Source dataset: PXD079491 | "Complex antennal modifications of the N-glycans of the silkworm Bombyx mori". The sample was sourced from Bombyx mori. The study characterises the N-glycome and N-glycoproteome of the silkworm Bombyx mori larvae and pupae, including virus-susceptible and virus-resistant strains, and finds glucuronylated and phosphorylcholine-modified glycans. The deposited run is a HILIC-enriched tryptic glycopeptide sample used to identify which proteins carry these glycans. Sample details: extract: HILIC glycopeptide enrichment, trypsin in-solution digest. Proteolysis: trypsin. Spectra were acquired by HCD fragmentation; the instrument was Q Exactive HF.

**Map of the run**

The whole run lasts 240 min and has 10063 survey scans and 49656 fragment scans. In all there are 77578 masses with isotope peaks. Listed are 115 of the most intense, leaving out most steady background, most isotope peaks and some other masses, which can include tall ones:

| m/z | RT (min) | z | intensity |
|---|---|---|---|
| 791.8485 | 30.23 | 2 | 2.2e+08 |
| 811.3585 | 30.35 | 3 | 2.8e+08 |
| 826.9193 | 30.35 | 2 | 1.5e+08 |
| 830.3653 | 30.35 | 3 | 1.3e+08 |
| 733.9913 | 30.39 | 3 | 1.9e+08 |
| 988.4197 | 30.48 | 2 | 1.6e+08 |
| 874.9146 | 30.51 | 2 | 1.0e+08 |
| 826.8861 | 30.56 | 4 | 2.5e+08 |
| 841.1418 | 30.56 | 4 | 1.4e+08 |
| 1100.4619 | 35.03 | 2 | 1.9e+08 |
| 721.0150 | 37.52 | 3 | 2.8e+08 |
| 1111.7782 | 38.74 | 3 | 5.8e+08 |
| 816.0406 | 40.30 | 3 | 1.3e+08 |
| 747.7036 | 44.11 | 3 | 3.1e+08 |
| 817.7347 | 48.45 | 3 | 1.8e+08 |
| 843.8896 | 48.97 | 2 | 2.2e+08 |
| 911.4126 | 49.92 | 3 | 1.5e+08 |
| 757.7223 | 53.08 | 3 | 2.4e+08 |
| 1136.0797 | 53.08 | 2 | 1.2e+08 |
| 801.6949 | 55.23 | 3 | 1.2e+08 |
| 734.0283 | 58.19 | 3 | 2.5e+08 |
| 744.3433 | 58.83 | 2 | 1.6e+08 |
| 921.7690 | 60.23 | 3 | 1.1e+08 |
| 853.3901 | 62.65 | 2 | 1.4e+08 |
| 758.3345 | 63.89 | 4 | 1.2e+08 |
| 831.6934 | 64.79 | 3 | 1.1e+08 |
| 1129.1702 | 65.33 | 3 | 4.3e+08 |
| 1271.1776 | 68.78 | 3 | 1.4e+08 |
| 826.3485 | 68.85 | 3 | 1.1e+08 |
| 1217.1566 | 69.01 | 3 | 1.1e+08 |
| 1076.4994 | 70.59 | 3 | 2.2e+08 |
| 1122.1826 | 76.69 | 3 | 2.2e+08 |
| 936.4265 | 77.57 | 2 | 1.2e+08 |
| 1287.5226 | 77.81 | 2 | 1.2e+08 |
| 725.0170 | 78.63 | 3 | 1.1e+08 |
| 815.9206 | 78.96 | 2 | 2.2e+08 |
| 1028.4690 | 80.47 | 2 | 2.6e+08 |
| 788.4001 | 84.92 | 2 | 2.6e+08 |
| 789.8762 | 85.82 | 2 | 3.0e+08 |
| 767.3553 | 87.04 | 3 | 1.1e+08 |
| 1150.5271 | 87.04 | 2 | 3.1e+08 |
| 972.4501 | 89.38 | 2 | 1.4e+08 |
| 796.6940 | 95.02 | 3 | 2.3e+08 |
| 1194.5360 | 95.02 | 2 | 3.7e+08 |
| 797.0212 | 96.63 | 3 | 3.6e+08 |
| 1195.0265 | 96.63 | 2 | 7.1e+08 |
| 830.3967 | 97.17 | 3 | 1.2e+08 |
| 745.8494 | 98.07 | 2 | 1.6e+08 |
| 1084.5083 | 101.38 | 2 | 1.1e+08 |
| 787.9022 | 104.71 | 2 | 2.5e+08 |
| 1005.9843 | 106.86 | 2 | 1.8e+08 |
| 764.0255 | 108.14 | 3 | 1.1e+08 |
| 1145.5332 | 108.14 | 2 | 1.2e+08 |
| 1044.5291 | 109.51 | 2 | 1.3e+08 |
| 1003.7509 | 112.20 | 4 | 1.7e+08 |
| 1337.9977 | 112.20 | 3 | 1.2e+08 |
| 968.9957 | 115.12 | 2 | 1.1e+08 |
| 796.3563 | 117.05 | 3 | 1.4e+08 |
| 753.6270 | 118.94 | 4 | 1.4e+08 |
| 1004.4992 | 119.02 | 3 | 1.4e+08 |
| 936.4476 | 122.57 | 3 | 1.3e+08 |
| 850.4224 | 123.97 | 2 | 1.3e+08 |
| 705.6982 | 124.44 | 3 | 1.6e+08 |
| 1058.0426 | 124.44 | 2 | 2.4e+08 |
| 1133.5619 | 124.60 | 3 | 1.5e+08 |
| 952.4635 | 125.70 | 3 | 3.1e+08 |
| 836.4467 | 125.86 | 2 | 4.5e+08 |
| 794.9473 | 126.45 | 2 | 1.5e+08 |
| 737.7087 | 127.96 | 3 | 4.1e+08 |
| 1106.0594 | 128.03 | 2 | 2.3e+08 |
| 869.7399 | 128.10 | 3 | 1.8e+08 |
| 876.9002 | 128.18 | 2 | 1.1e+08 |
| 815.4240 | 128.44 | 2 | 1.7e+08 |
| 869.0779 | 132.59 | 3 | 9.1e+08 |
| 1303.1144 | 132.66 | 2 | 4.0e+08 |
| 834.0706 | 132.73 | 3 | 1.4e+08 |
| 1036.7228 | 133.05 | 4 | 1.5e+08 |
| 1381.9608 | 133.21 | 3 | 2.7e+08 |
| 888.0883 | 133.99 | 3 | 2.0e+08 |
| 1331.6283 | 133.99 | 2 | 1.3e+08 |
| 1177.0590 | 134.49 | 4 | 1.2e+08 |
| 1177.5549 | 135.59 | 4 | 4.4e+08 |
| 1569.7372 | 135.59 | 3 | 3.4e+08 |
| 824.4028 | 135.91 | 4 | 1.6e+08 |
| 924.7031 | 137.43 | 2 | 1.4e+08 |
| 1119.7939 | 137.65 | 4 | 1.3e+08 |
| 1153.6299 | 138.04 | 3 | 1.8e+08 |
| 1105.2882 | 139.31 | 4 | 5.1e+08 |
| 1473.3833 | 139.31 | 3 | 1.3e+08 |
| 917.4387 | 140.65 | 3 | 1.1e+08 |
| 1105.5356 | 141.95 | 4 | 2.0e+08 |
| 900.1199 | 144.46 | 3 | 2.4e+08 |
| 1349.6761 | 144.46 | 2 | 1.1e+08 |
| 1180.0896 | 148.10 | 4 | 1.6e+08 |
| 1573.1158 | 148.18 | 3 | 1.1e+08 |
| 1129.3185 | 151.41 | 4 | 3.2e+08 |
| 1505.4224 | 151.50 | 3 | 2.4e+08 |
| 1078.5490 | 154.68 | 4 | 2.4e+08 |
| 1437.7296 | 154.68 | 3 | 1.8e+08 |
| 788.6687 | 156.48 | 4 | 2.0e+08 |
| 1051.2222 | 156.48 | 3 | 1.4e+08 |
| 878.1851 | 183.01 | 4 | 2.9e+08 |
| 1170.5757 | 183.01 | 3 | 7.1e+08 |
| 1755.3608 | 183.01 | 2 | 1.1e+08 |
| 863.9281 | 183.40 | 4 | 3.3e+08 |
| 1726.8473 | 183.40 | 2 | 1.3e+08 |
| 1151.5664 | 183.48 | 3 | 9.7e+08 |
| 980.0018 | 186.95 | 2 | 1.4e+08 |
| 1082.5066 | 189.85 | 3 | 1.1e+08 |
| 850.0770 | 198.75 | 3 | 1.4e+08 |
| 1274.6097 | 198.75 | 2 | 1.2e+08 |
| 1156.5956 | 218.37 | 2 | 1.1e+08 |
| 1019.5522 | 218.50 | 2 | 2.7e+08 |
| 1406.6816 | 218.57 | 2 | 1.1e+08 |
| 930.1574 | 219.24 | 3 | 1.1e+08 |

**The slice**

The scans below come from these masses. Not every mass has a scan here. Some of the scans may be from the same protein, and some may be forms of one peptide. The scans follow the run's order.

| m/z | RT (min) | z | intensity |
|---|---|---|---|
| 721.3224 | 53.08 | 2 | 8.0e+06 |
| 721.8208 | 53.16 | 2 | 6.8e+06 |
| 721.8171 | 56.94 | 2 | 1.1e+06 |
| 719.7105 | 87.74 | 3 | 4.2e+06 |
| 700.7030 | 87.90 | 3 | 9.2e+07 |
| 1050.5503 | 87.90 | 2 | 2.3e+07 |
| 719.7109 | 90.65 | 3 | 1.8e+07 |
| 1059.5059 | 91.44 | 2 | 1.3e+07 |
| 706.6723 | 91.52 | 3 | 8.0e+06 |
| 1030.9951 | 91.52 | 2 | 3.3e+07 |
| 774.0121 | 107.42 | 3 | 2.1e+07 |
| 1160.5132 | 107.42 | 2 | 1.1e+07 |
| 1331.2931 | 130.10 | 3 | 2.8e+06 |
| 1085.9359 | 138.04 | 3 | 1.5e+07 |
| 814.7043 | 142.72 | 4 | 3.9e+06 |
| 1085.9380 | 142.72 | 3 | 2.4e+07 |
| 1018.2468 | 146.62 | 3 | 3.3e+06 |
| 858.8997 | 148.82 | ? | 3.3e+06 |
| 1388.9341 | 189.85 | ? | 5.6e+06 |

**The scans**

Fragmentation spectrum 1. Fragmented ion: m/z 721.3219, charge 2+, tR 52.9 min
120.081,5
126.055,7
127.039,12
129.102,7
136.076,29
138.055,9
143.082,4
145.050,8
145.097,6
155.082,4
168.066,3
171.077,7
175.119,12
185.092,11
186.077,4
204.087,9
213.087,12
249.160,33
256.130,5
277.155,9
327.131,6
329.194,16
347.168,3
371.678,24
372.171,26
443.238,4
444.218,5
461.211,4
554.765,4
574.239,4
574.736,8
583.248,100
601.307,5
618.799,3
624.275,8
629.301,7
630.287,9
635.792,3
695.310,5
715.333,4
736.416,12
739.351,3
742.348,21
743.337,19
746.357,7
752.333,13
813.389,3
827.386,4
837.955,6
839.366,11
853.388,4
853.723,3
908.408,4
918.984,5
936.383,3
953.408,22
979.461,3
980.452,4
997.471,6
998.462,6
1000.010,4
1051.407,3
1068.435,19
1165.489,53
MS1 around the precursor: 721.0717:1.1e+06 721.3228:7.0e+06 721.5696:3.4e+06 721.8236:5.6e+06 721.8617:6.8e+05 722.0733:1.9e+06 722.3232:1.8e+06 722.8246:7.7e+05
Rank 1: YIPDNSGAYNGDR, probability 99%
Marked peaks:
y1 +R	175.119
y3 +GD	347.168
y4 +N	461.211
y5 +Y	624.275
y6 +A	695.310
y7 +G	752.333
y8 +S	839.366
y9 +N	953.408
y10 +D	1068.435
y11 +P	1165.489
y11++	583.248
b2 +YI	277.155
y9-NH3	936.383
y10-NH3	1051.407
y11-H2O++	574.239
y11-NH3++	574.736
a2	249.160
PD-CO internal	185.092
PD internal	213.087
PDN internal	327.131
Y immonium	136.076

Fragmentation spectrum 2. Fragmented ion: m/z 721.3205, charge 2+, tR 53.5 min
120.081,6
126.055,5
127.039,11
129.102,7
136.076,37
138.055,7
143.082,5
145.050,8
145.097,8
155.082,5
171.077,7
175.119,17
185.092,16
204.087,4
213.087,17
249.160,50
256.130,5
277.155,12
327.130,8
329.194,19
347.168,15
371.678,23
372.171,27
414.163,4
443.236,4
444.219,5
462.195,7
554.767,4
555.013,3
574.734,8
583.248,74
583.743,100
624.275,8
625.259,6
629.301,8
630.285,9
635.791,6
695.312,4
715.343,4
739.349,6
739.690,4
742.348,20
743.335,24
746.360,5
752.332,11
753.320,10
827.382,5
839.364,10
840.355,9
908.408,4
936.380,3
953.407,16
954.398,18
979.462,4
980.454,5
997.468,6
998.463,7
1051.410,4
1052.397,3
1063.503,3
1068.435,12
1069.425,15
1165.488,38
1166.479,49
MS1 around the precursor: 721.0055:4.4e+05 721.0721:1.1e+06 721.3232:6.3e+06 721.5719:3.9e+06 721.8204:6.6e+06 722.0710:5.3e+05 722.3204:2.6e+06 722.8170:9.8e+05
Same precursor as scan 1. Shared peaks include scan 1's y5, y6, y7, y8, y9, y10, y11 and y11++.
Rank 1: YIPDNSGAYNGDR, probability 99%
Marked peaks:
y1 +R	175.119
y3 +GD	347.168
y5 +YN	624.275
y6 +A	695.312
y7 +G	752.332
y8 +S	839.364
y9 +N	953.407
y10 +D	1068.435
y11 +P	1165.488
y11++	583.248
b2 +YI	277.155
y9-NH3	936.380
y10-NH3	1051.410
y11-NH3++	574.734
a2	249.160
PDN internal	327.130
PDNS internal	414.163
Y immonium	136.076

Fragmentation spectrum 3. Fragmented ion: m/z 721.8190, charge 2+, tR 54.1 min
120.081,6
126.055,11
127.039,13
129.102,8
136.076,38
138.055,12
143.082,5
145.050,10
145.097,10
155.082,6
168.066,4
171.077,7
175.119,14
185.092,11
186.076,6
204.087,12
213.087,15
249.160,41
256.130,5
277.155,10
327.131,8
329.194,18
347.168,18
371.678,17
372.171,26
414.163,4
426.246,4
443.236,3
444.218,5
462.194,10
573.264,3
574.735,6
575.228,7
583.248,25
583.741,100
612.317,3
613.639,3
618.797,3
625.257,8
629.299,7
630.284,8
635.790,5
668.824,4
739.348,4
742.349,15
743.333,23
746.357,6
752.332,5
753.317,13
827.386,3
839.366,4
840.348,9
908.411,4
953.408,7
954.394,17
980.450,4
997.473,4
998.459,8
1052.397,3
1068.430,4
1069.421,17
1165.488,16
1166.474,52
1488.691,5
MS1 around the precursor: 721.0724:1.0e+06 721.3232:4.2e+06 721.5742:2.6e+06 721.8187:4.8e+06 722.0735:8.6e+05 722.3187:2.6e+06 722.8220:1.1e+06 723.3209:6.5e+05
Against scan 1, the neutral mass is about 0.99 Da heavier. Recurring here: scan 1's b2, y1 and y3. Moved by the same mass: that scan's y4 to 462.194, y5 to 625.257, y7 to 753.317, y8 to 840.348, y9 to 954.394.
Rank 1: YIPDNSGAYN(+0.98)GDR, probability 99%
Marked peaks:
y1 +R	175.119
y3 +GD	347.168
y4 +N(+0.98)	462.194
y5 +Y	625.257
y7 +GA	753.317
y8 +S	840.348
y9 +N	954.394
y10 +D	1069.421
y11 +P	1166.474
y11++	583.741
b2 +YI	277.155
y10-NH3	1052.397
y11-H2O++	574.735
y11-NH3++	575.228
a2	249.160
PD-CO internal	185.092
PD internal	213.087
PDN internal	327.131
PDNS internal	414.163
Y immonium	136.076

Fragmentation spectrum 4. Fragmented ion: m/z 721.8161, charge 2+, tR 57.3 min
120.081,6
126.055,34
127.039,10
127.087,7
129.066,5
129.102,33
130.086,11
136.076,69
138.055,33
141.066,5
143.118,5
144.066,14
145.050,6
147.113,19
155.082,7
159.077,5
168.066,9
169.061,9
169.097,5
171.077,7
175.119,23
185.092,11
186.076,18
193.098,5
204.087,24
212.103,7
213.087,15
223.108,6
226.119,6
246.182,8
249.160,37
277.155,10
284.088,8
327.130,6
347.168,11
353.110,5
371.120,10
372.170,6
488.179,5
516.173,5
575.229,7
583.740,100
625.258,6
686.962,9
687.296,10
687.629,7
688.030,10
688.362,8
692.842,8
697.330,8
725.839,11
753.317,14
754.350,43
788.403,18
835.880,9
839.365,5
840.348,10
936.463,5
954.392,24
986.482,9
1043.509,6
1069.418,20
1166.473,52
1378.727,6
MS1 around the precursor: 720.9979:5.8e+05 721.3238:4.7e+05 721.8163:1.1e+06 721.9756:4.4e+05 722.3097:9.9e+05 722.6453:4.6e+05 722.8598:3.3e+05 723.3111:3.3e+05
The same precursor as scan 3, but 3 min later. The peaks in common include that scan's y3, y5, y7, y8, y9, y10, y11 and y11++.
Rank 1: YIPDNSGAYN(+0.98)GDR, probability 95%
Marked peaks:
y1 +R	175.119
y3 +GD	347.168
y5 +YN(+0.98)	625.258
y7 +GA	753.317
y8 +S	840.348
y9 +N	954.392
y10 +D	1069.418
y11 +P	1166.473
y11++	583.740
b2 +YI	277.155
y11-NH3++	575.229
a2	249.160
GA internal	129.066
PD-CO internal	185.092
PD internal	213.087
PDN internal	327.130
Y immonium	136.076

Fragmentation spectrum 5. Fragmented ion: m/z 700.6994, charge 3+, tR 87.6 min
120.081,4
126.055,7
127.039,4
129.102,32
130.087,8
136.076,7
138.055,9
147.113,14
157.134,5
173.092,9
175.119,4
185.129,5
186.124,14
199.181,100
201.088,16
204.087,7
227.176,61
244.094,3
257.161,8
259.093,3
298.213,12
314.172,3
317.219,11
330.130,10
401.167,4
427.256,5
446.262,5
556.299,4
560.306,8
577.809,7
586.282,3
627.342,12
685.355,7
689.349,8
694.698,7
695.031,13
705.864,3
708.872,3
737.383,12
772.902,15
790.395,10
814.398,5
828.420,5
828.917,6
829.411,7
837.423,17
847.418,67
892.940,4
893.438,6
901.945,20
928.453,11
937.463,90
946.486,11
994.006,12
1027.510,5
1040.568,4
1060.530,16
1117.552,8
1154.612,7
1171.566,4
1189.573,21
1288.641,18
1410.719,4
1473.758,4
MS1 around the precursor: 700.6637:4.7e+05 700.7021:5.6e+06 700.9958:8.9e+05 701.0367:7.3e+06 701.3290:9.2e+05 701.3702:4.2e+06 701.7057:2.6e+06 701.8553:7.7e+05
Rank 1: ILAEEAGKVENVGTENEGIK, probability 99%
Marked peaks:
y1 +K	147.113
y3 +GI	317.219
y4 +E	446.262
y5 +N	560.306
y6 +E	689.349
y7 +T	790.395
y8 +G	847.418
y9 +V	946.486
y10 +N	1060.530
y11 +E	1189.573
y12 +V	1288.641
y13++ +K	708.872
y14 +G	1473.758
y14++	737.383
y15++ +A	772.902
y16++ +E	837.423
y17++ +E	901.945
y18++ +A	937.463
y19++ +L	994.006
b2 +IL	227.176
b3 +A	298.213
b4 +E	427.256
b5 +E	556.299
b6 +A	627.342
b10	1040.568
b11 +N	1154.612
b11++	577.809
y1-H2O	129.102
y1-NH3	130.087
y8-H2O	829.411
y11-H2O	1171.566
y11-H2O++	586.282
y16-H2O++	828.420
y16-NH3++	828.917
y17-H2O++	892.940
y17-NH3++	893.438
y18-H2O++	928.453
a2	199.181
precursor-H2O+++	694.698
precursor-NH3+++	695.031
LA-CO internal	157.134
AE-CO internal	173.092
LA internal	185.129
GK internal	186.124
AE internal	201.088
EN internal	244.094
AGK internal	257.161
EE internal	259.093
LAE internal	314.172
AEE internal	330.130
AEEA internal	401.167

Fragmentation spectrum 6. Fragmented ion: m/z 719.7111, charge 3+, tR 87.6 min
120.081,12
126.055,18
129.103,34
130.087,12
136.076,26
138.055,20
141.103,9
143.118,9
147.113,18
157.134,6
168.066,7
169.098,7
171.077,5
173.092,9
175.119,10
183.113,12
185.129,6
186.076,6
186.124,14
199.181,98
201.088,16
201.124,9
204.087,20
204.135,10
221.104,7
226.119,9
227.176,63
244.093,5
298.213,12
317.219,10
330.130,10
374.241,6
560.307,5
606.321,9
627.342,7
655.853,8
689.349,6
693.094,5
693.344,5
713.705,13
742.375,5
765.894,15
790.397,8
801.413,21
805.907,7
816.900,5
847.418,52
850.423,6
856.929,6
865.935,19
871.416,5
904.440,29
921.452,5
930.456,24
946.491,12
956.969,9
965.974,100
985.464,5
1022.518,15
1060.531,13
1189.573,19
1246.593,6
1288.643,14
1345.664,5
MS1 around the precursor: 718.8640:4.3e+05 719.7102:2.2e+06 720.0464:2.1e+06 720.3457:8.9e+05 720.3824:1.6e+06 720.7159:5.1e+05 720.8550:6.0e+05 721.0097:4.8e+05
Relative to scan 5, this peptide measures about 57.04 Da heavier. The peaks in common include that scan's y5, y6, y7, y8, y9, y10, y11 and y12. Shifted by that mass, divided by the ion's charge: scan 5's b11++ to 606.321, y14++ to 765.894, y15++ to 801.413, y16++ to 865.935, y17++ to 930.456.
Rank 1: ILAEEAGK(+57.02)VENVGTENEGIK, probability 55%; else ILAEEAGKVE(+57.02)NVGTENEGIK, probability 20%
The fragments leave the site open.
Marked peaks for the first candidate:
y1 +K	147.113
y3 +GI	317.219
y5 +NE	560.307
y6 +E	689.349
y7 +T	790.397
y8 +G	847.418
y9 +V	946.491
y10 +N	1060.531
y11 +E	1189.573
y12 +V	1288.643
y14++ +GK(+57.02)	765.894
y15++ +A	801.413
y16++ +E	865.935
y17++ +E	930.456
y18++ +A	965.974
y19++ +L	1022.518
b2 +IL	227.176
b3 +A	298.213
b6 +EEA	627.342
b11++	606.321
b12++ +V	655.853
y1-H2O	129.103
y1-NH3	130.087
y16-H2O++	856.929
y17-H2O++	921.452
y18-H2O++	956.969
a2	199.181
precursor-H2O+++	713.705
LA-CO internal	157.134
AE-CO internal	173.092
LA internal	185.129
AE internal	201.088
EN internal	244.093
AEE internal	330.130

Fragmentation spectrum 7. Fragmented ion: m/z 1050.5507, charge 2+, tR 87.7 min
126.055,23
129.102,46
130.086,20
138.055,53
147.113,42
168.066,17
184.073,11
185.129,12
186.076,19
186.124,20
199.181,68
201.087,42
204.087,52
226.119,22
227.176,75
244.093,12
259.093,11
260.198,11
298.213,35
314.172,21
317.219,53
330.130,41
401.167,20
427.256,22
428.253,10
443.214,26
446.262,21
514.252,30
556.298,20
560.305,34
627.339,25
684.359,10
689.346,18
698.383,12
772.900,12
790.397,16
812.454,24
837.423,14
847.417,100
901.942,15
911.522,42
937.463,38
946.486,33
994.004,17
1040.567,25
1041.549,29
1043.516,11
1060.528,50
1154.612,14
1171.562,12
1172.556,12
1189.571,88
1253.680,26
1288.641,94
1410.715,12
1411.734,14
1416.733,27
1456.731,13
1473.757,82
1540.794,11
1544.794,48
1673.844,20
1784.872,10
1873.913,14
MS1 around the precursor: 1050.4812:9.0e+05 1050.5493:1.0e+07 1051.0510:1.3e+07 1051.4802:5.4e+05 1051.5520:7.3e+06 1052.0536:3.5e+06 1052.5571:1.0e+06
The same neutral mass as scan 5, at another charge and at about the same time. Shared peaks include scan 5's y11, y12, y14, y15++, y16++, y17++, y18++ and y19++.
Rank 1: ILAEEAGKVENVGTENEGIK, probability 99%
Marked peaks:
y1 +K	147.113
y2 +I	260.198
y3 +G	317.219
y4 +E	446.262
y5 +N	560.305
y6 +E	689.346
y7 +T	790.397
y8 +G	847.417
y9 +V	946.486
y10 +N	1060.528
y11 +E	1189.571
y12 +V	1288.641
y13 +K	1416.733
y14 +G	1473.757
y15 +A	1544.794
y15++	772.900
y16 +E	1673.844
y16++	837.423
y17++ +E	901.942
y18 +A	1873.913
y18++	937.463
y19++ +L	994.004
b2 +IL	227.176
b3 +A	298.213
b4 +E	427.256
b5 +E	556.298
b6 +A	627.339
b7 +G	684.359
b8 +K	812.454
b9 +V	911.522
b10 +E	1040.567
b11 +N	1154.612
b12 +V	1253.680
b14 +GT	1411.734
b15 +E	1540.794
y1-H2O	129.102
y1-NH3	130.086
y4-H2O	428.253
y11-H2O	1171.562
y11-NH3	1172.556
y14-NH3	1456.731
y17-H2O	1784.872
a2	199.181
precursor-H2O++	1041.549
LA internal	185.129
GK internal	186.124
AE internal	201.087
EN internal	244.093
EE internal	259.093
LAE internal	314.172
AEE internal	330.130
AEEA internal	401.167
LAEE internal	443.214

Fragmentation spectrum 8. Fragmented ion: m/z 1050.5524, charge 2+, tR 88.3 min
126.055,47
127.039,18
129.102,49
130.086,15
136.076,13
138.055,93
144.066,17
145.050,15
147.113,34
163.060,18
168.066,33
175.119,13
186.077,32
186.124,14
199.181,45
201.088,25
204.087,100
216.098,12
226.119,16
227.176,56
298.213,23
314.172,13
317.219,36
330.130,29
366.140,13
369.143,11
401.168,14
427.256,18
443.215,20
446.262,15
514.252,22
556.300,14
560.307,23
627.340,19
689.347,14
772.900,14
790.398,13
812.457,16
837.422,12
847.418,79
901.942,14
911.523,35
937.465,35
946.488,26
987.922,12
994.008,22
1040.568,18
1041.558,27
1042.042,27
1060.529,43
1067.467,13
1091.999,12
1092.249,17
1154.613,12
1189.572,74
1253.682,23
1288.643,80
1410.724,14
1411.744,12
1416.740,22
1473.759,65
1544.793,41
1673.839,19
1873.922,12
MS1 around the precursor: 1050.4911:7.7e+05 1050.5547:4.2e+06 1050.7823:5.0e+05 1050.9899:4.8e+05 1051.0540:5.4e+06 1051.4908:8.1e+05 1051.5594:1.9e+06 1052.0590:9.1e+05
The same precursor as scan 7. Recurring here: scan 7's y15, y15++, y16, y16++, y17++, y18, y18++ and y19++.
Rank 1: ILAEEAGKVENVGTENEGIK, probability 99%
Marked peaks:
y1 +K	147.113
y3 +GI	317.219
y4 +E	446.262
y5 +N	560.307
y6 +E	689.347
y7 +T	790.398
y8 +G	847.418
y9 +V	946.488
y10 +N	1060.529
y11 +E	1189.572
y12 +V	1288.643
y13 +K	1416.740
y14 +G	1473.759
y15 +A	1544.793
y15++	772.900
y16 +E	1673.839
y16++	837.422
y17++ +E	901.942
y18 +A	1873.922
y18++	937.465
y19++ +L	994.008
b2 +IL	227.176
b3 +A	298.213
b4 +E	427.256
b5 +E	556.300
b6 +A	627.340
b8 +GK	812.457
b9 +V	911.523
b10 +E	1040.568
b11 +N	1154.613
b12 +V	1253.682
b14 +GT	1411.744
y1-H2O	129.102
y1-NH3	130.086
a2	199.181
precursor-NH3++	1042.042
GK internal	186.124
AE internal	201.088
LAE internal	314.172
AEE internal	330.130
AEEA internal	401.168
LAEE internal	443.215

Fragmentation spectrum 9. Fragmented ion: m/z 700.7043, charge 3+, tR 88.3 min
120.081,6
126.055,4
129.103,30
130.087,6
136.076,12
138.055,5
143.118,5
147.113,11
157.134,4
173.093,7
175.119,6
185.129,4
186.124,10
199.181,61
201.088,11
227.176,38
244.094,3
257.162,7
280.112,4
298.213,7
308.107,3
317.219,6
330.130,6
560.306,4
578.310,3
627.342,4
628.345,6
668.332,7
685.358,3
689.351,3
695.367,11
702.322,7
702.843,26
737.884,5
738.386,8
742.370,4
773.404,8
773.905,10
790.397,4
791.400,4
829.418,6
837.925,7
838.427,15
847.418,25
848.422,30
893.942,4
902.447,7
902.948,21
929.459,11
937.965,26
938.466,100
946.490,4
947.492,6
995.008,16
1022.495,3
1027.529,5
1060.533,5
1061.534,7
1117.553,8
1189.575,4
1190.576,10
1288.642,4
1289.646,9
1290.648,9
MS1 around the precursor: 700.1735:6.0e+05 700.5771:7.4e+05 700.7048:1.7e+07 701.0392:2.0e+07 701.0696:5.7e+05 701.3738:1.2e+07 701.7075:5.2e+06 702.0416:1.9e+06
The same neutral mass as scan 8, in a different charge state and at about the same time. Shared peaks include scan 8's y5, y6, y7, y8, y9, y10, y11 and y12.
Rank 1: ILAEEAGKVENVGTENEGIK, probability 99%
Marked peaks:
y1 +K	147.113
y3 +GI	317.219
y5 +NE	560.306
y6 +E	689.351
y7 +T	790.397
y8 +G	847.418
y9 +V	946.490
y10 +N	1060.533
y11 +E	1189.575
y12 +V	1288.642
b2 +IL	227.176
b3 +A	298.213
b6 +EEA	627.342
y1-H2O	129.103
y1-NH3	130.087
y9-NH3	929.459
a2	199.181
AGK internal	257.162
AEE internal	330.130
y7 M+1	791.400

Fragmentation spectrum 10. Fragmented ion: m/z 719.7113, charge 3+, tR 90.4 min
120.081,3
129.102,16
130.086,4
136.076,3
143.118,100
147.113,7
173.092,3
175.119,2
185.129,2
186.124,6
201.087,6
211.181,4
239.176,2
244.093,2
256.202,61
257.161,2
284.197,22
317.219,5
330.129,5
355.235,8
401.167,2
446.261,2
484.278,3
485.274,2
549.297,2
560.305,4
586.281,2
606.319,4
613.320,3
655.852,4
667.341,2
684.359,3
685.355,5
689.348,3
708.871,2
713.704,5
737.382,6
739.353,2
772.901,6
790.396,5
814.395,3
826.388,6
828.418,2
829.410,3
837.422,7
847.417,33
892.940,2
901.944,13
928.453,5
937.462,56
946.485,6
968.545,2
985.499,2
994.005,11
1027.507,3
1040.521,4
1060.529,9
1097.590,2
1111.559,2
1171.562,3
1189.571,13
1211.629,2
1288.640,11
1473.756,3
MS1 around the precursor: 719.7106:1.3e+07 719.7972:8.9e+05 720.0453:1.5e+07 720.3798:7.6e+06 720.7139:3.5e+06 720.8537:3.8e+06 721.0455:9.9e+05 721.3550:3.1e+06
Against scan 9, the neutral mass is about 57.02 Da heavier. The peaks in common include that scan's y5, y6, y7, y8, y9, y10, y11 and y12. Moved by the same mass: that scan's b2 to 284.197, b3 to 355.235, b6 to 684.359.
Rank 1: (+57.02)-ILAEEAGKVENVGTENEGIK, probability 75%
Marked peaks:
y1 +K	147.113
y3 +GI	317.219
y4 +E	446.261
y5 +N	560.305
y6 +E	689.348
y7 +T	790.396
y8 +G	847.417
y9 +V	946.485
y10 +N	1060.529
y11 +E	1189.571
y12 +V	1288.640
y13++ +K	708.871
y14 +G	1473.756
y14++	737.382
y15++ +A	772.901
y16++ +E	837.422
y17++ +E	901.944
y18++ +A	937.462
y19++ +L	994.005
b2 +(+57.02)-IL	284.197
b3 +A	355.235
b4 +E	484.278
b5 +E	613.320
b6 +A	684.359
b9 +GKV	968.545
b10 +E	1097.590
b10++	549.297
b11 +N	1211.629
b11++	606.319
b12++ +V	655.852
y1-H2O	129.102
y1-NH3	130.086
y8-H2O	829.410
y11-H2O	1171.562
y11-H2O++	586.281
y16-H2O++	828.418
y17-H2O++	892.940
y18-H2O++	928.453
y19-NH3++	985.499
a1	143.118
a2	256.202
precursor-H2O+++	713.704
AE-CO internal	173.092
LA internal	185.129
GK internal	186.124
AE internal	201.087
EN internal	244.093
AGK internal	257.161
AEE internal	330.129
AEEA internal	401.167

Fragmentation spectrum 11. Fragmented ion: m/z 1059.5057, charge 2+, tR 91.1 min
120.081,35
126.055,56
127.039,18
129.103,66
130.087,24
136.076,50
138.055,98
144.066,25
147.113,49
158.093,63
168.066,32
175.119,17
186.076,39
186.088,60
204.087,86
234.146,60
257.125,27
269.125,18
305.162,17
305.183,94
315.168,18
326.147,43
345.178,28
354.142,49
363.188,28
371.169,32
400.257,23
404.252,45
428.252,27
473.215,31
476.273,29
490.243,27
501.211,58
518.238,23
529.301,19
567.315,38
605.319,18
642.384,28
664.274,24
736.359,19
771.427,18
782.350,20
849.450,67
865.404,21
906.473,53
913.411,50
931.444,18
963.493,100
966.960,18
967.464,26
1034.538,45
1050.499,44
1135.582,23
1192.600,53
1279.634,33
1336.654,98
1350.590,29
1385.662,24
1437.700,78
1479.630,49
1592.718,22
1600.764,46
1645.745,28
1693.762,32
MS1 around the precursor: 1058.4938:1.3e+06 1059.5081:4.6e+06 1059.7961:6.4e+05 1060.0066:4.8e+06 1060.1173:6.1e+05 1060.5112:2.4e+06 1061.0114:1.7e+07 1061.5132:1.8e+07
Rank 1: unassigned

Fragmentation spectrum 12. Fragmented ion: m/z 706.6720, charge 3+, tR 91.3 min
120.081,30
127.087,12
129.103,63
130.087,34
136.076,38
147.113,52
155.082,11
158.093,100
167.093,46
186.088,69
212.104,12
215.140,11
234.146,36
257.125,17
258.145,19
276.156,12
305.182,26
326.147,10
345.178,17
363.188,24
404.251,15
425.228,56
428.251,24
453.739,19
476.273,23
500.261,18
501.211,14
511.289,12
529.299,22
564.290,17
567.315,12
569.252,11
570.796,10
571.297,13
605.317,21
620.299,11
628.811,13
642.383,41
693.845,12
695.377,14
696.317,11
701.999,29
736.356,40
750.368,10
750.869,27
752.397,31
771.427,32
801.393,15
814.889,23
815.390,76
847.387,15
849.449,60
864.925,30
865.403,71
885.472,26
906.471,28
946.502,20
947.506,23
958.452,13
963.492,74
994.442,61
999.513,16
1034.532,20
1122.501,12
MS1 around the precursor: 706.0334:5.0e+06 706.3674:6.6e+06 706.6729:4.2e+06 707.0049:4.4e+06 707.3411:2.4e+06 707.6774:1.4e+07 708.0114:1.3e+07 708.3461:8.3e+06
Rank 1: (+57.02)-GAAGGFYTGSGTAGGPGGAYVGTK, probability 60%
Marked peaks:
y1 +K	147.113
y3 +GT	305.182
y4 +V	404.251
y5 +Y	567.315
y7 +GA	695.377
y8 +G	752.397
y9 +P	849.449
y9++	425.228
y10 +G	906.471
y10++	453.739
y11 +G	963.492
y12 +A	1034.532
b2 +(+57.02)-GA	186.088
b3 +A	257.125
y1-H2O	129.103
y1-NH3	130.087
y22-NH3++	958.452
a2	158.093
GP-CO internal	127.087
GP internal	155.082
GGP internal	212.104
VGT internal	258.145
F immonium	120.081
Y immonium	136.076

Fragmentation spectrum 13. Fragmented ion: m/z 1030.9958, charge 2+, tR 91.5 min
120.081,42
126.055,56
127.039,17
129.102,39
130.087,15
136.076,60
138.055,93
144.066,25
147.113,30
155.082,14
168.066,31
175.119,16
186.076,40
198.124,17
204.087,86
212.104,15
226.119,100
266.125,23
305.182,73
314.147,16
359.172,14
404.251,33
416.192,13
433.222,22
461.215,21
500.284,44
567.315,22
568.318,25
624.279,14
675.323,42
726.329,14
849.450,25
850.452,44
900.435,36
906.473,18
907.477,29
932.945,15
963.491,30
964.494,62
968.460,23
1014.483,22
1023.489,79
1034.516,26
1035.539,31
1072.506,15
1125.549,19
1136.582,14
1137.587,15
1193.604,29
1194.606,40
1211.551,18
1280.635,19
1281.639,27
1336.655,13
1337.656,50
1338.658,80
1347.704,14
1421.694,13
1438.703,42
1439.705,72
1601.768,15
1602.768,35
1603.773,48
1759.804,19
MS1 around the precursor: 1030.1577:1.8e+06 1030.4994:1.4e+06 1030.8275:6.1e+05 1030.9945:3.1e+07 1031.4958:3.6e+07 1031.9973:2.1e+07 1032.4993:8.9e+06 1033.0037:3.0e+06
Rank 1: GAAGGFYTGSGTAGGPGGAYVGTK, probability 99%
Marked peaks:
y1 +K	147.113
y3 +GT	305.182
y4 +V	404.251
y5 +Y	567.315
y9	849.450
y10 +G	906.473
y11 +G	963.491
y16	1336.655
b5	314.147
b6 +F	461.215
b7 +Y	624.279
y1-H2O	129.102
y1-NH3	130.087
a6	433.222
GGP internal	212.104
F immonium	120.081
Y immonium	136.076

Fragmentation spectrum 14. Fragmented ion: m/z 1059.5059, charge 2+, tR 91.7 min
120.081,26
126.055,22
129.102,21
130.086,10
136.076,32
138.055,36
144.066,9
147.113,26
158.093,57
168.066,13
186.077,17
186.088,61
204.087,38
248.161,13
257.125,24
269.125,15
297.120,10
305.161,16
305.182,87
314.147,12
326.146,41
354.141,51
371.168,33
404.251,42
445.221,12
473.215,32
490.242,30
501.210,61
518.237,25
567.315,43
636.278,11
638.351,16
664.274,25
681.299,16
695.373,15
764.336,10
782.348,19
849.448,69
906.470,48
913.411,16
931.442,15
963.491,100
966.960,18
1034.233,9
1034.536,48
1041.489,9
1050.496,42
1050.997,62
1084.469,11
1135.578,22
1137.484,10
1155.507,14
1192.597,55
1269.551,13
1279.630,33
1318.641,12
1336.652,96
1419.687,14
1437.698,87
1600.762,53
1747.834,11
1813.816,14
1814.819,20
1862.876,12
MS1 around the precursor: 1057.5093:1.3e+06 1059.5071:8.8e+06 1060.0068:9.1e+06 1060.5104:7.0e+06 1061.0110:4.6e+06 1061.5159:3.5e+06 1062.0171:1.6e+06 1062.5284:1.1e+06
Rank 1: unknown

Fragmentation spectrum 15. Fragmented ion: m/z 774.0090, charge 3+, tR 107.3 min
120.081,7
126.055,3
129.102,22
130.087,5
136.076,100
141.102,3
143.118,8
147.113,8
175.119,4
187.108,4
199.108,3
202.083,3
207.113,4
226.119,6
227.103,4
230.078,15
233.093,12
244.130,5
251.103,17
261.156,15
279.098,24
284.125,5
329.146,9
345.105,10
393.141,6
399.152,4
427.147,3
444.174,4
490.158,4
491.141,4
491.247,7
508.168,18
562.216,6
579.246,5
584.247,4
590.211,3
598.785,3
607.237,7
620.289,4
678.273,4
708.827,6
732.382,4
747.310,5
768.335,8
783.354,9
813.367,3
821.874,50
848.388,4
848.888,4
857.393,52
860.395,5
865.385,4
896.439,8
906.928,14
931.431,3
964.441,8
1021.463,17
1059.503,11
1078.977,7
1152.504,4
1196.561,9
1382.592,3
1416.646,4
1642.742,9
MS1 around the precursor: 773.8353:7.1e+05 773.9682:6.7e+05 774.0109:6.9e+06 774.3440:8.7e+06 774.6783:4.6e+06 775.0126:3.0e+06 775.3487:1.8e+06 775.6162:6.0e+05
Rank 1: YDNDVAPEGYHYLYETENK, probability 99%
Marked peaks:
y1 +K	147.113
y2 +N	261.156
y4 +TE	491.247
y5 +E	620.289
y6 +Y	783.354
y7 +L	896.439
y8 +Y	1059.503
y9 +H	1196.561
y9++	598.785
y11 +GY	1416.646
y11++	708.827
y13 +PE	1642.742
y13++	821.874
y14++ +A	857.393
y15++ +V	906.928
y16++ +D	964.441
y17++ +N	1021.463
y18++ +D	1078.977
b2 +YD	279.098
b3 +N	393.141
b4 +D	508.168
b5 +V	607.237
b6 +A	678.273
y1-H2O	129.102
y1-NH3	130.087
y2-NH3	244.130
y13-NH3++	813.367
y14-H2O++	848.388
y14-NH3++	848.888
b4-H2O	490.158
b4-NH3	491.141
b5-NH3	590.211
a2	251.103
a5	579.246
precursor-NH3+++	768.335
PE-CO internal	199.108
DN-CO internal	202.083
PE internal	227.103
DN internal	230.078
PEG internal	284.125
NDV internal	329.146
DND internal	345.105
DNDV internal	444.174
PEGYH internal	584.247
PEGYHY internal	747.310
Y immonium	136.076

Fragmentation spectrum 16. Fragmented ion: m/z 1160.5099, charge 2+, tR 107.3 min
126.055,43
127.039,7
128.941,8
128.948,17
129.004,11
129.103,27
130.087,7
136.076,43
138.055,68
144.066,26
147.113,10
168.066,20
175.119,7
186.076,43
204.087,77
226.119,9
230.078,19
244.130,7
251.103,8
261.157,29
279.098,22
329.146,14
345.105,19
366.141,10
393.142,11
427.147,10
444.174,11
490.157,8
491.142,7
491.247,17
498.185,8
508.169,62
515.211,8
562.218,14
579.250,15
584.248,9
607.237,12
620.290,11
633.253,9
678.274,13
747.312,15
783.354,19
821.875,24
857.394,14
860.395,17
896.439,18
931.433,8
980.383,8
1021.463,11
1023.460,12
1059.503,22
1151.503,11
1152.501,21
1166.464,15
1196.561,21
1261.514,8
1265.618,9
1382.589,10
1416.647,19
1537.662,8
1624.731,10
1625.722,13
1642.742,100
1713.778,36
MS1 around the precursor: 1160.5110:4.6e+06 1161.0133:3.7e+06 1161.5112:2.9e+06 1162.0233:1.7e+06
Same neutral mass as scan 15, in a different charge state and at about the same time. Shared peaks include scan 15's y7, y8, y9, y11, y13, y13++, y14++ and y17++.
Rank 1: YDNDVAPEGYHYLYETENK, probability 99%
Marked peaks:
y1 +K	147.113
y2 +N	261.157
y4 +TE	491.247
y5 +E	620.290
y6 +Y	783.354
y7 +L	896.439
y8 +Y	1059.503
y9 +H	1196.561
y11 +GY	1416.647
y13 +PE	1642.742
y13++	821.875
y14 +A	1713.778
y14++	857.394
y17++ +NDV	1021.463
b2 +YD	279.098
b3 +N	393.142
b4 +D	508.169
b5 +V	607.237
b6 +A	678.274
b11	1261.514
b13 +YL	1537.662
y1-H2O	129.103
y1-NH3	130.087
y2-NH3	244.130
y13-H2O	1624.731
y13-NH3	1625.722
b4-H2O	490.157
b4-NH3	491.142
a2	251.103
precursor-H2O++	1151.503
DN internal	230.078
NDV internal	329.146
DND internal	345.105
DNDV internal	444.174
PEGYH internal	584.248
PEGYHY internal	747.312
Y immonium	136.076

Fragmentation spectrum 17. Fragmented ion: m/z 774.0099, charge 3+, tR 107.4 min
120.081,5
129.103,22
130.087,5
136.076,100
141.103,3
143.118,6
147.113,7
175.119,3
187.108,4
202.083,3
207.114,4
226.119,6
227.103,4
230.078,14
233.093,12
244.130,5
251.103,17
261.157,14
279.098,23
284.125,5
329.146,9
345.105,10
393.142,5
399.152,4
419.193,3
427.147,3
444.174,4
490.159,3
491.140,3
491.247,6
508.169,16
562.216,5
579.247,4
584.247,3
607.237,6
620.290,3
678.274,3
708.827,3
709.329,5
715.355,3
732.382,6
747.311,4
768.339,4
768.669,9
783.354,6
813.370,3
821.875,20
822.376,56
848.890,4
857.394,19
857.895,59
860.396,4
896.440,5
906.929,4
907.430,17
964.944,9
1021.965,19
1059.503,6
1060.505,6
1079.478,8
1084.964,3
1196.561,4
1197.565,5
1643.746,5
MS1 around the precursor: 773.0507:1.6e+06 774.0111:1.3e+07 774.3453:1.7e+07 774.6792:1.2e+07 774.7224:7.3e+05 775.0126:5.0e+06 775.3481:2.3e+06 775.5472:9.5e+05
Same neutral mass as scan 16, at another charge and at about the same time. The peaks in common include scan 16's y4, y5, y6, y7, y8, y9, y13++ and y14++.
Rank 1: YDNDVAPEGYHYLYETENK, probability 99%
Marked peaks:
y1 +K	147.113
y2 +N	261.157
y4 +TE	491.247
y5 +E	620.290
y6 +Y	783.354
y7 +L	896.440
y8 +Y	1059.503
y9 +H	1196.561
y11++ +GY	708.827
y13++ +PE	821.875
y14++ +A	857.394
y15++ +V	906.929
b2 +YD	279.098
b3 +N	393.142
b4 +D	508.169
b5 +V	607.237
b6 +A	678.274
y1-H2O	129.103
y1-NH3	130.087
y2-NH3	244.130
b4-H2O	490.159
b4-NH3	491.140
a2	251.103
a5	579.247
precursor-NH3+++	768.339
DN-CO internal	202.083
PE internal	227.103
DN internal	230.078
PEG internal	284.125
NDV internal	329.146
DND internal	345.105
DNDV internal	444.174
PEGYH internal	584.247
PEGYHY internal	747.311
Y immonium	136.076
precursor-NH3+++ M+1	768.669
y8 M+1	1060.505
y9 M+1	1197.565

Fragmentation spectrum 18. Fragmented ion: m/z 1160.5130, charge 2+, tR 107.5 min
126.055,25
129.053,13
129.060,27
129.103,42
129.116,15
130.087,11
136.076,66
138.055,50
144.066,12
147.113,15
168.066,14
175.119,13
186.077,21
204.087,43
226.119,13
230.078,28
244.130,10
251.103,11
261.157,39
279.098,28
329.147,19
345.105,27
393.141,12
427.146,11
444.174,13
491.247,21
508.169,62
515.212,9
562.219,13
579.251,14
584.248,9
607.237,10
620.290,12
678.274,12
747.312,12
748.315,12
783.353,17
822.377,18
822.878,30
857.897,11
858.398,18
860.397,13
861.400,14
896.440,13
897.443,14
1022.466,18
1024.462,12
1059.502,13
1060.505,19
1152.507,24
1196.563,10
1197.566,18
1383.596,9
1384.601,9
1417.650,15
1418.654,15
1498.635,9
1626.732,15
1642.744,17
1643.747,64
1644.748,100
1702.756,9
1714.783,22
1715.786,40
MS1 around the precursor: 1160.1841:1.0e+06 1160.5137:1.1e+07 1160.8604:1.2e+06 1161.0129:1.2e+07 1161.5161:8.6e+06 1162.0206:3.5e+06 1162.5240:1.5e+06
Same neutral mass as scan 17, at another charge and at about the same time. The peaks in common include that scan's y1, y2, y4, y5, y6, y7, y8 and y9.
Rank 1: YDNDVAPEGYHYLYETENK, probability 99%
Marked peaks:
y1 +K	147.113
y2 +N	261.157
y4 +TE	491.247
y5 +E	620.290
y6 +Y	783.353
y7 +L	896.440
y8 +Y	1059.502
y9 +H	1196.563
y13	1642.744
b2 +YD	279.098
b3 +N	393.141
b4 +D	508.169
b5 +V	607.237
b6 +A	678.274
y1-H2O	129.103
y1-NH3	130.087
y2-NH3	244.130
a2	251.103
NDV internal	329.147
DND internal	345.105
DNDV internal	444.174
PEGYH internal	584.248
PEGYHY internal	747.312
Y immonium	136.076
y7 M+1	897.443

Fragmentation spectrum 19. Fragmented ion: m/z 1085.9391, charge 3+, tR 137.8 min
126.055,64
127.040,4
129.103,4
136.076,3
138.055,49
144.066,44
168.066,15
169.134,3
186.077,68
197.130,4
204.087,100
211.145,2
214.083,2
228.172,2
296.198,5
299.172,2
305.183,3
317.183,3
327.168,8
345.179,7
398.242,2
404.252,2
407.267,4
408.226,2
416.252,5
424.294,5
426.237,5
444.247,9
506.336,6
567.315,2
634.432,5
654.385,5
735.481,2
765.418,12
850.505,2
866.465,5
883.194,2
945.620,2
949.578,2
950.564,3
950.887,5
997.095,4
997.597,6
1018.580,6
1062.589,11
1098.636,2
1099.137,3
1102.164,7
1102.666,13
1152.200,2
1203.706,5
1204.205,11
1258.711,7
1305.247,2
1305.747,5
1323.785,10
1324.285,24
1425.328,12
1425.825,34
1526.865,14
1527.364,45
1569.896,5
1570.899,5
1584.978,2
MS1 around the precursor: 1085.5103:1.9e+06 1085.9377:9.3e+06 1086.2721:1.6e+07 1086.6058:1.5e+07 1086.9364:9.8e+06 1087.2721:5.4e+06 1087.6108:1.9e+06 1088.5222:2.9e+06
Rank 1: GSSIVPLPVVKPTIPVPVTPTYVASK with O-linked sugar of composition HexNAc3 (+609.238 Da) (unlocalised), probability 90%
Marked peaks:
y3 +ASK	305.183
y4 +V	404.252
y5 +Y	567.315
y7 +PT	765.418
y8 +T	866.465
y10 +PV	1062.589
y12 +PV	1258.711
y15 +PTI	1569.896
y19++	997.095
y21++ +PL	1102.164
b4	345.179
b5 +V	444.247
b7 +PL	654.385
b9 +PV	850.505
b10 +V	949.578
b16	1584.978
y1-H2O	129.103
b3-H2O	214.083
b4-H2O	327.168
b5-H2O	426.237
a4	317.183
a5	416.252
HexNAc fragment	138.055
HexNAc fragment	144.066
HexNAc-2H2O	168.066
HexNAc-H2O	186.077
HexNAc	204.087
Y0++	1323.785
Y1++	1425.328
VP-CO internal	169.134
VP internal	197.130
PL internal	211.145
VK internal	228.172
PVV internal	296.198
VPLP internal	407.267
PVVK internal	424.294
PLPVV internal	506.336
PLPVVK internal	634.432
Y immonium	136.076
y19++ M+1	997.597
y21++ M+1	1102.666
Y0++ M+1	1324.285
Y1++ M+1	1425.825
y15 M+1	1570.899

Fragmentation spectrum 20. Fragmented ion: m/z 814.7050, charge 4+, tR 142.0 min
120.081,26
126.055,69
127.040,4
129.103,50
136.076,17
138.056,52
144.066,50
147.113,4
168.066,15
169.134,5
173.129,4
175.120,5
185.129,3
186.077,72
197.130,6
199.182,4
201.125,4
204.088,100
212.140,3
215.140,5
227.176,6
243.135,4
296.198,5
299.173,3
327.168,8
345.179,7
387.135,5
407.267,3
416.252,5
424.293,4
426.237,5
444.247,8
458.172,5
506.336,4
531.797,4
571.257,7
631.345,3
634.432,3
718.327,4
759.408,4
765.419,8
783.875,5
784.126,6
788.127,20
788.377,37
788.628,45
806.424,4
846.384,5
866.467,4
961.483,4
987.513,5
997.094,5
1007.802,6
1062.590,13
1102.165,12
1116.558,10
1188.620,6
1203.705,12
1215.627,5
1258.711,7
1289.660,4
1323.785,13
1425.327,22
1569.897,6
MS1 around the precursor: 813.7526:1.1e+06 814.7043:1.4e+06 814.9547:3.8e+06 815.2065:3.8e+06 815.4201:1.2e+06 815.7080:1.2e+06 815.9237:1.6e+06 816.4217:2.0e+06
Rank 1: not identified

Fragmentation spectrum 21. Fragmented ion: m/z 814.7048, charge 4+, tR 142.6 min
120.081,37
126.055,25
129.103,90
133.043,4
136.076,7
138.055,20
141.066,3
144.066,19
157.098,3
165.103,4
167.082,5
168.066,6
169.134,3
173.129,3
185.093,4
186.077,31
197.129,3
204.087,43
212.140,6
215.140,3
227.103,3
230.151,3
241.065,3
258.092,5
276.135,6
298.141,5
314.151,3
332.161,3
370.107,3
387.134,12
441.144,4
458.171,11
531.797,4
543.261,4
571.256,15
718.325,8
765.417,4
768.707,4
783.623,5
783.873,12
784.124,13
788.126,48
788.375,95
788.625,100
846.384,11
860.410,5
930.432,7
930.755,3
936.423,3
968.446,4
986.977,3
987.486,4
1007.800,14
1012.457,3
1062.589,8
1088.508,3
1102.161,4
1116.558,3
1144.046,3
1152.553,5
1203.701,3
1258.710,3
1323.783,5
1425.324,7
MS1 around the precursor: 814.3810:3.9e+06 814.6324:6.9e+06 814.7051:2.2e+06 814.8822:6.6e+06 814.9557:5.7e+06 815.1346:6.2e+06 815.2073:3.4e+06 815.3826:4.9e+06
Rank 1: unassigned

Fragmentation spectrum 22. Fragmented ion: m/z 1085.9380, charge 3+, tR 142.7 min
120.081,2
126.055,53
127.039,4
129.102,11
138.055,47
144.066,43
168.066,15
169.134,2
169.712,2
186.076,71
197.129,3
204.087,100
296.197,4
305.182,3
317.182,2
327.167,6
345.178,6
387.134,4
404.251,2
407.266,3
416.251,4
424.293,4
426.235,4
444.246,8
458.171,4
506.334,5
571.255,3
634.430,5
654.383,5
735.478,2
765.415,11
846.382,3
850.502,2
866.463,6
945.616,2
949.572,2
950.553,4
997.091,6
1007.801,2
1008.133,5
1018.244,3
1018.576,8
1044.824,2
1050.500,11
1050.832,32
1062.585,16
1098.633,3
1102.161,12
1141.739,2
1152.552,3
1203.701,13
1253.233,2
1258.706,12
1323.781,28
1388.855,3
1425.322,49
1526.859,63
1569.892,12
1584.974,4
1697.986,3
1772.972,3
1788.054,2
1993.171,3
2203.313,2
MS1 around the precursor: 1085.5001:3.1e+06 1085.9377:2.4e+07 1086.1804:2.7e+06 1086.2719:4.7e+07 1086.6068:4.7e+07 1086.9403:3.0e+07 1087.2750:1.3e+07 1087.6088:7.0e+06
Rank 1: GSSIVPLPVVKPTIPVPVTPTYVASK and O-linked sugar of composition HexNAc3 (+609.238 Da), position not fixed by the fragments, probability 90%
Marked peaks:
y3 +ASK	305.182
y4 +V	404.251
y7 +PTY	765.415
y8 +T	866.463
y10 +PV	1062.585
y12 +PV	1258.706
y15 +PTI	1569.892
y16 +K	1697.986
y19 +PVV	1993.171
y19++	997.091
y21 +PL	2203.313
y21++	1102.161
b4	345.178
b5 +V	444.246
b7 +PL	654.383
b9 +PV	850.502
b10 +V	949.572
b14	1388.855
b16 +PV	1584.974
y1-H2O	129.102
b4-H2O	327.167
b5-H2O	426.235
a4	317.182
a5	416.251
HexNAc fragment	138.055
HexNAc fragment	144.066
HexNAc-2H2O	168.066
HexNAc-H2O	186.076
HexNAc	204.087
Y1+++	950.553
Y0++	1323.781
Y1++	1425.322
VP-CO internal	169.134
VP internal	197.129
PVV internal	296.197
VPLP internal	407.266
PVVK internal	424.293
PLPVV internal	506.334
PLPVVK internal	634.430

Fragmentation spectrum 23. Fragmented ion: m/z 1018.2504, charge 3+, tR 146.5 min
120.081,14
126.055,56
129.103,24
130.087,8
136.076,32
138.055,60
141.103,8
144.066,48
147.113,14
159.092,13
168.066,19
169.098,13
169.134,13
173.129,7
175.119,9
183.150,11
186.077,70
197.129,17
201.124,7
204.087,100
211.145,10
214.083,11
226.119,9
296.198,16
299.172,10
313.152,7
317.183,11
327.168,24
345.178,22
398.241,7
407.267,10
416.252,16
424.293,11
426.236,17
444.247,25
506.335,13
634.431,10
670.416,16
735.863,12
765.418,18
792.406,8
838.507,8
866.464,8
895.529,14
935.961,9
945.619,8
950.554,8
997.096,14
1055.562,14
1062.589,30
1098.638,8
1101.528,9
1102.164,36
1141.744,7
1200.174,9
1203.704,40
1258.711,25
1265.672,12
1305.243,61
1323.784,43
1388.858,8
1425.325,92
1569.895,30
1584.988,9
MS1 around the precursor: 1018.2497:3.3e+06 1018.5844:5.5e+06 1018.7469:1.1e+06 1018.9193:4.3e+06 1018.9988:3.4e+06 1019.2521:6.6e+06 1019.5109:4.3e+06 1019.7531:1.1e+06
Rank 1: no confident match

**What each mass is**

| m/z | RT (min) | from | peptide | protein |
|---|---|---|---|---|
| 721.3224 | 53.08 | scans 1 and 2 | YIPDNSGAYNGDR | BmorCPR41 |
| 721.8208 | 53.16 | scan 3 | YIPDNSGAYN(+0.98)GDR | BmorCPR41 |
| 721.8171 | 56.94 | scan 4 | YIPDNSGAYN(+0.98)GDR | BmorCPR41 |
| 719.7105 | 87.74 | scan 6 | ILAEEAGK(+57.02)VENVGTENEGIK (uncertain) | BmorCPR41, if the peptide is right |
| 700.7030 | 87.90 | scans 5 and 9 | ILAEEAGKVENVGTENEGIK | BmorCPR41 |
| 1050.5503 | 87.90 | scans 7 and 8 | ILAEEAGKVENVGTENEGIK | BmorCPR41 |
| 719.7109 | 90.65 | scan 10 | (+57.02)-ILAEEAGKVENVGTENEGIK (uncertain) | BmorCPR41, if the peptide is right |
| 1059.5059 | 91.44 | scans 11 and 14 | no label | - |
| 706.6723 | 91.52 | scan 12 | (+57.02)-GAAGGFYTGSGTAGGPGGAYVGTK (uncertain) | BmorCPR41, if the peptide is right |
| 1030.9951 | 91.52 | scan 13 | GAAGGFYTGSGTAGGPGGAYVGTK | BmorCPR41 |
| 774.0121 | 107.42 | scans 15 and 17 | YDNDVAPEGYHYLYETENK | BmorCPR41 |
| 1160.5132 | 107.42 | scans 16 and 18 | YDNDVAPEGYHYLYETENK | BmorCPR41 |
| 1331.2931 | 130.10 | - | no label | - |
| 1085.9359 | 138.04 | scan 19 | GSSIVPLPVVKPTIPVPVTPTYVASK with O-linked sugar of composition HexNAc3 (+609.238 Da) (unlocalised) | BmorCPR41 |
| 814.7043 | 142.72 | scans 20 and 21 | no label | - |
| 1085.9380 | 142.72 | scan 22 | GSSIVPLPVVKPTIPVPVTPTYVASK plus O-linked sugar of composition HexNAc3 (+609.238 Da), site not determined | BmorCPR41 |
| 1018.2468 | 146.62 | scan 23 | no label | - |
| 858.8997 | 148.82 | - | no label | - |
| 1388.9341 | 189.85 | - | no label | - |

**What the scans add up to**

- Scans 1, 2, 3, 4, 5, 7, 8, 9, 13, 15, 16, 17, 18, 19 and 22: 5 peptides of Putative cuticle protein (BmorCPR41, C0H6N3). These scans cover residues 61-73, 77-100, 113-138 and 166-204 of its 239 residues. Scans 6, 10 and 12 may belong here too.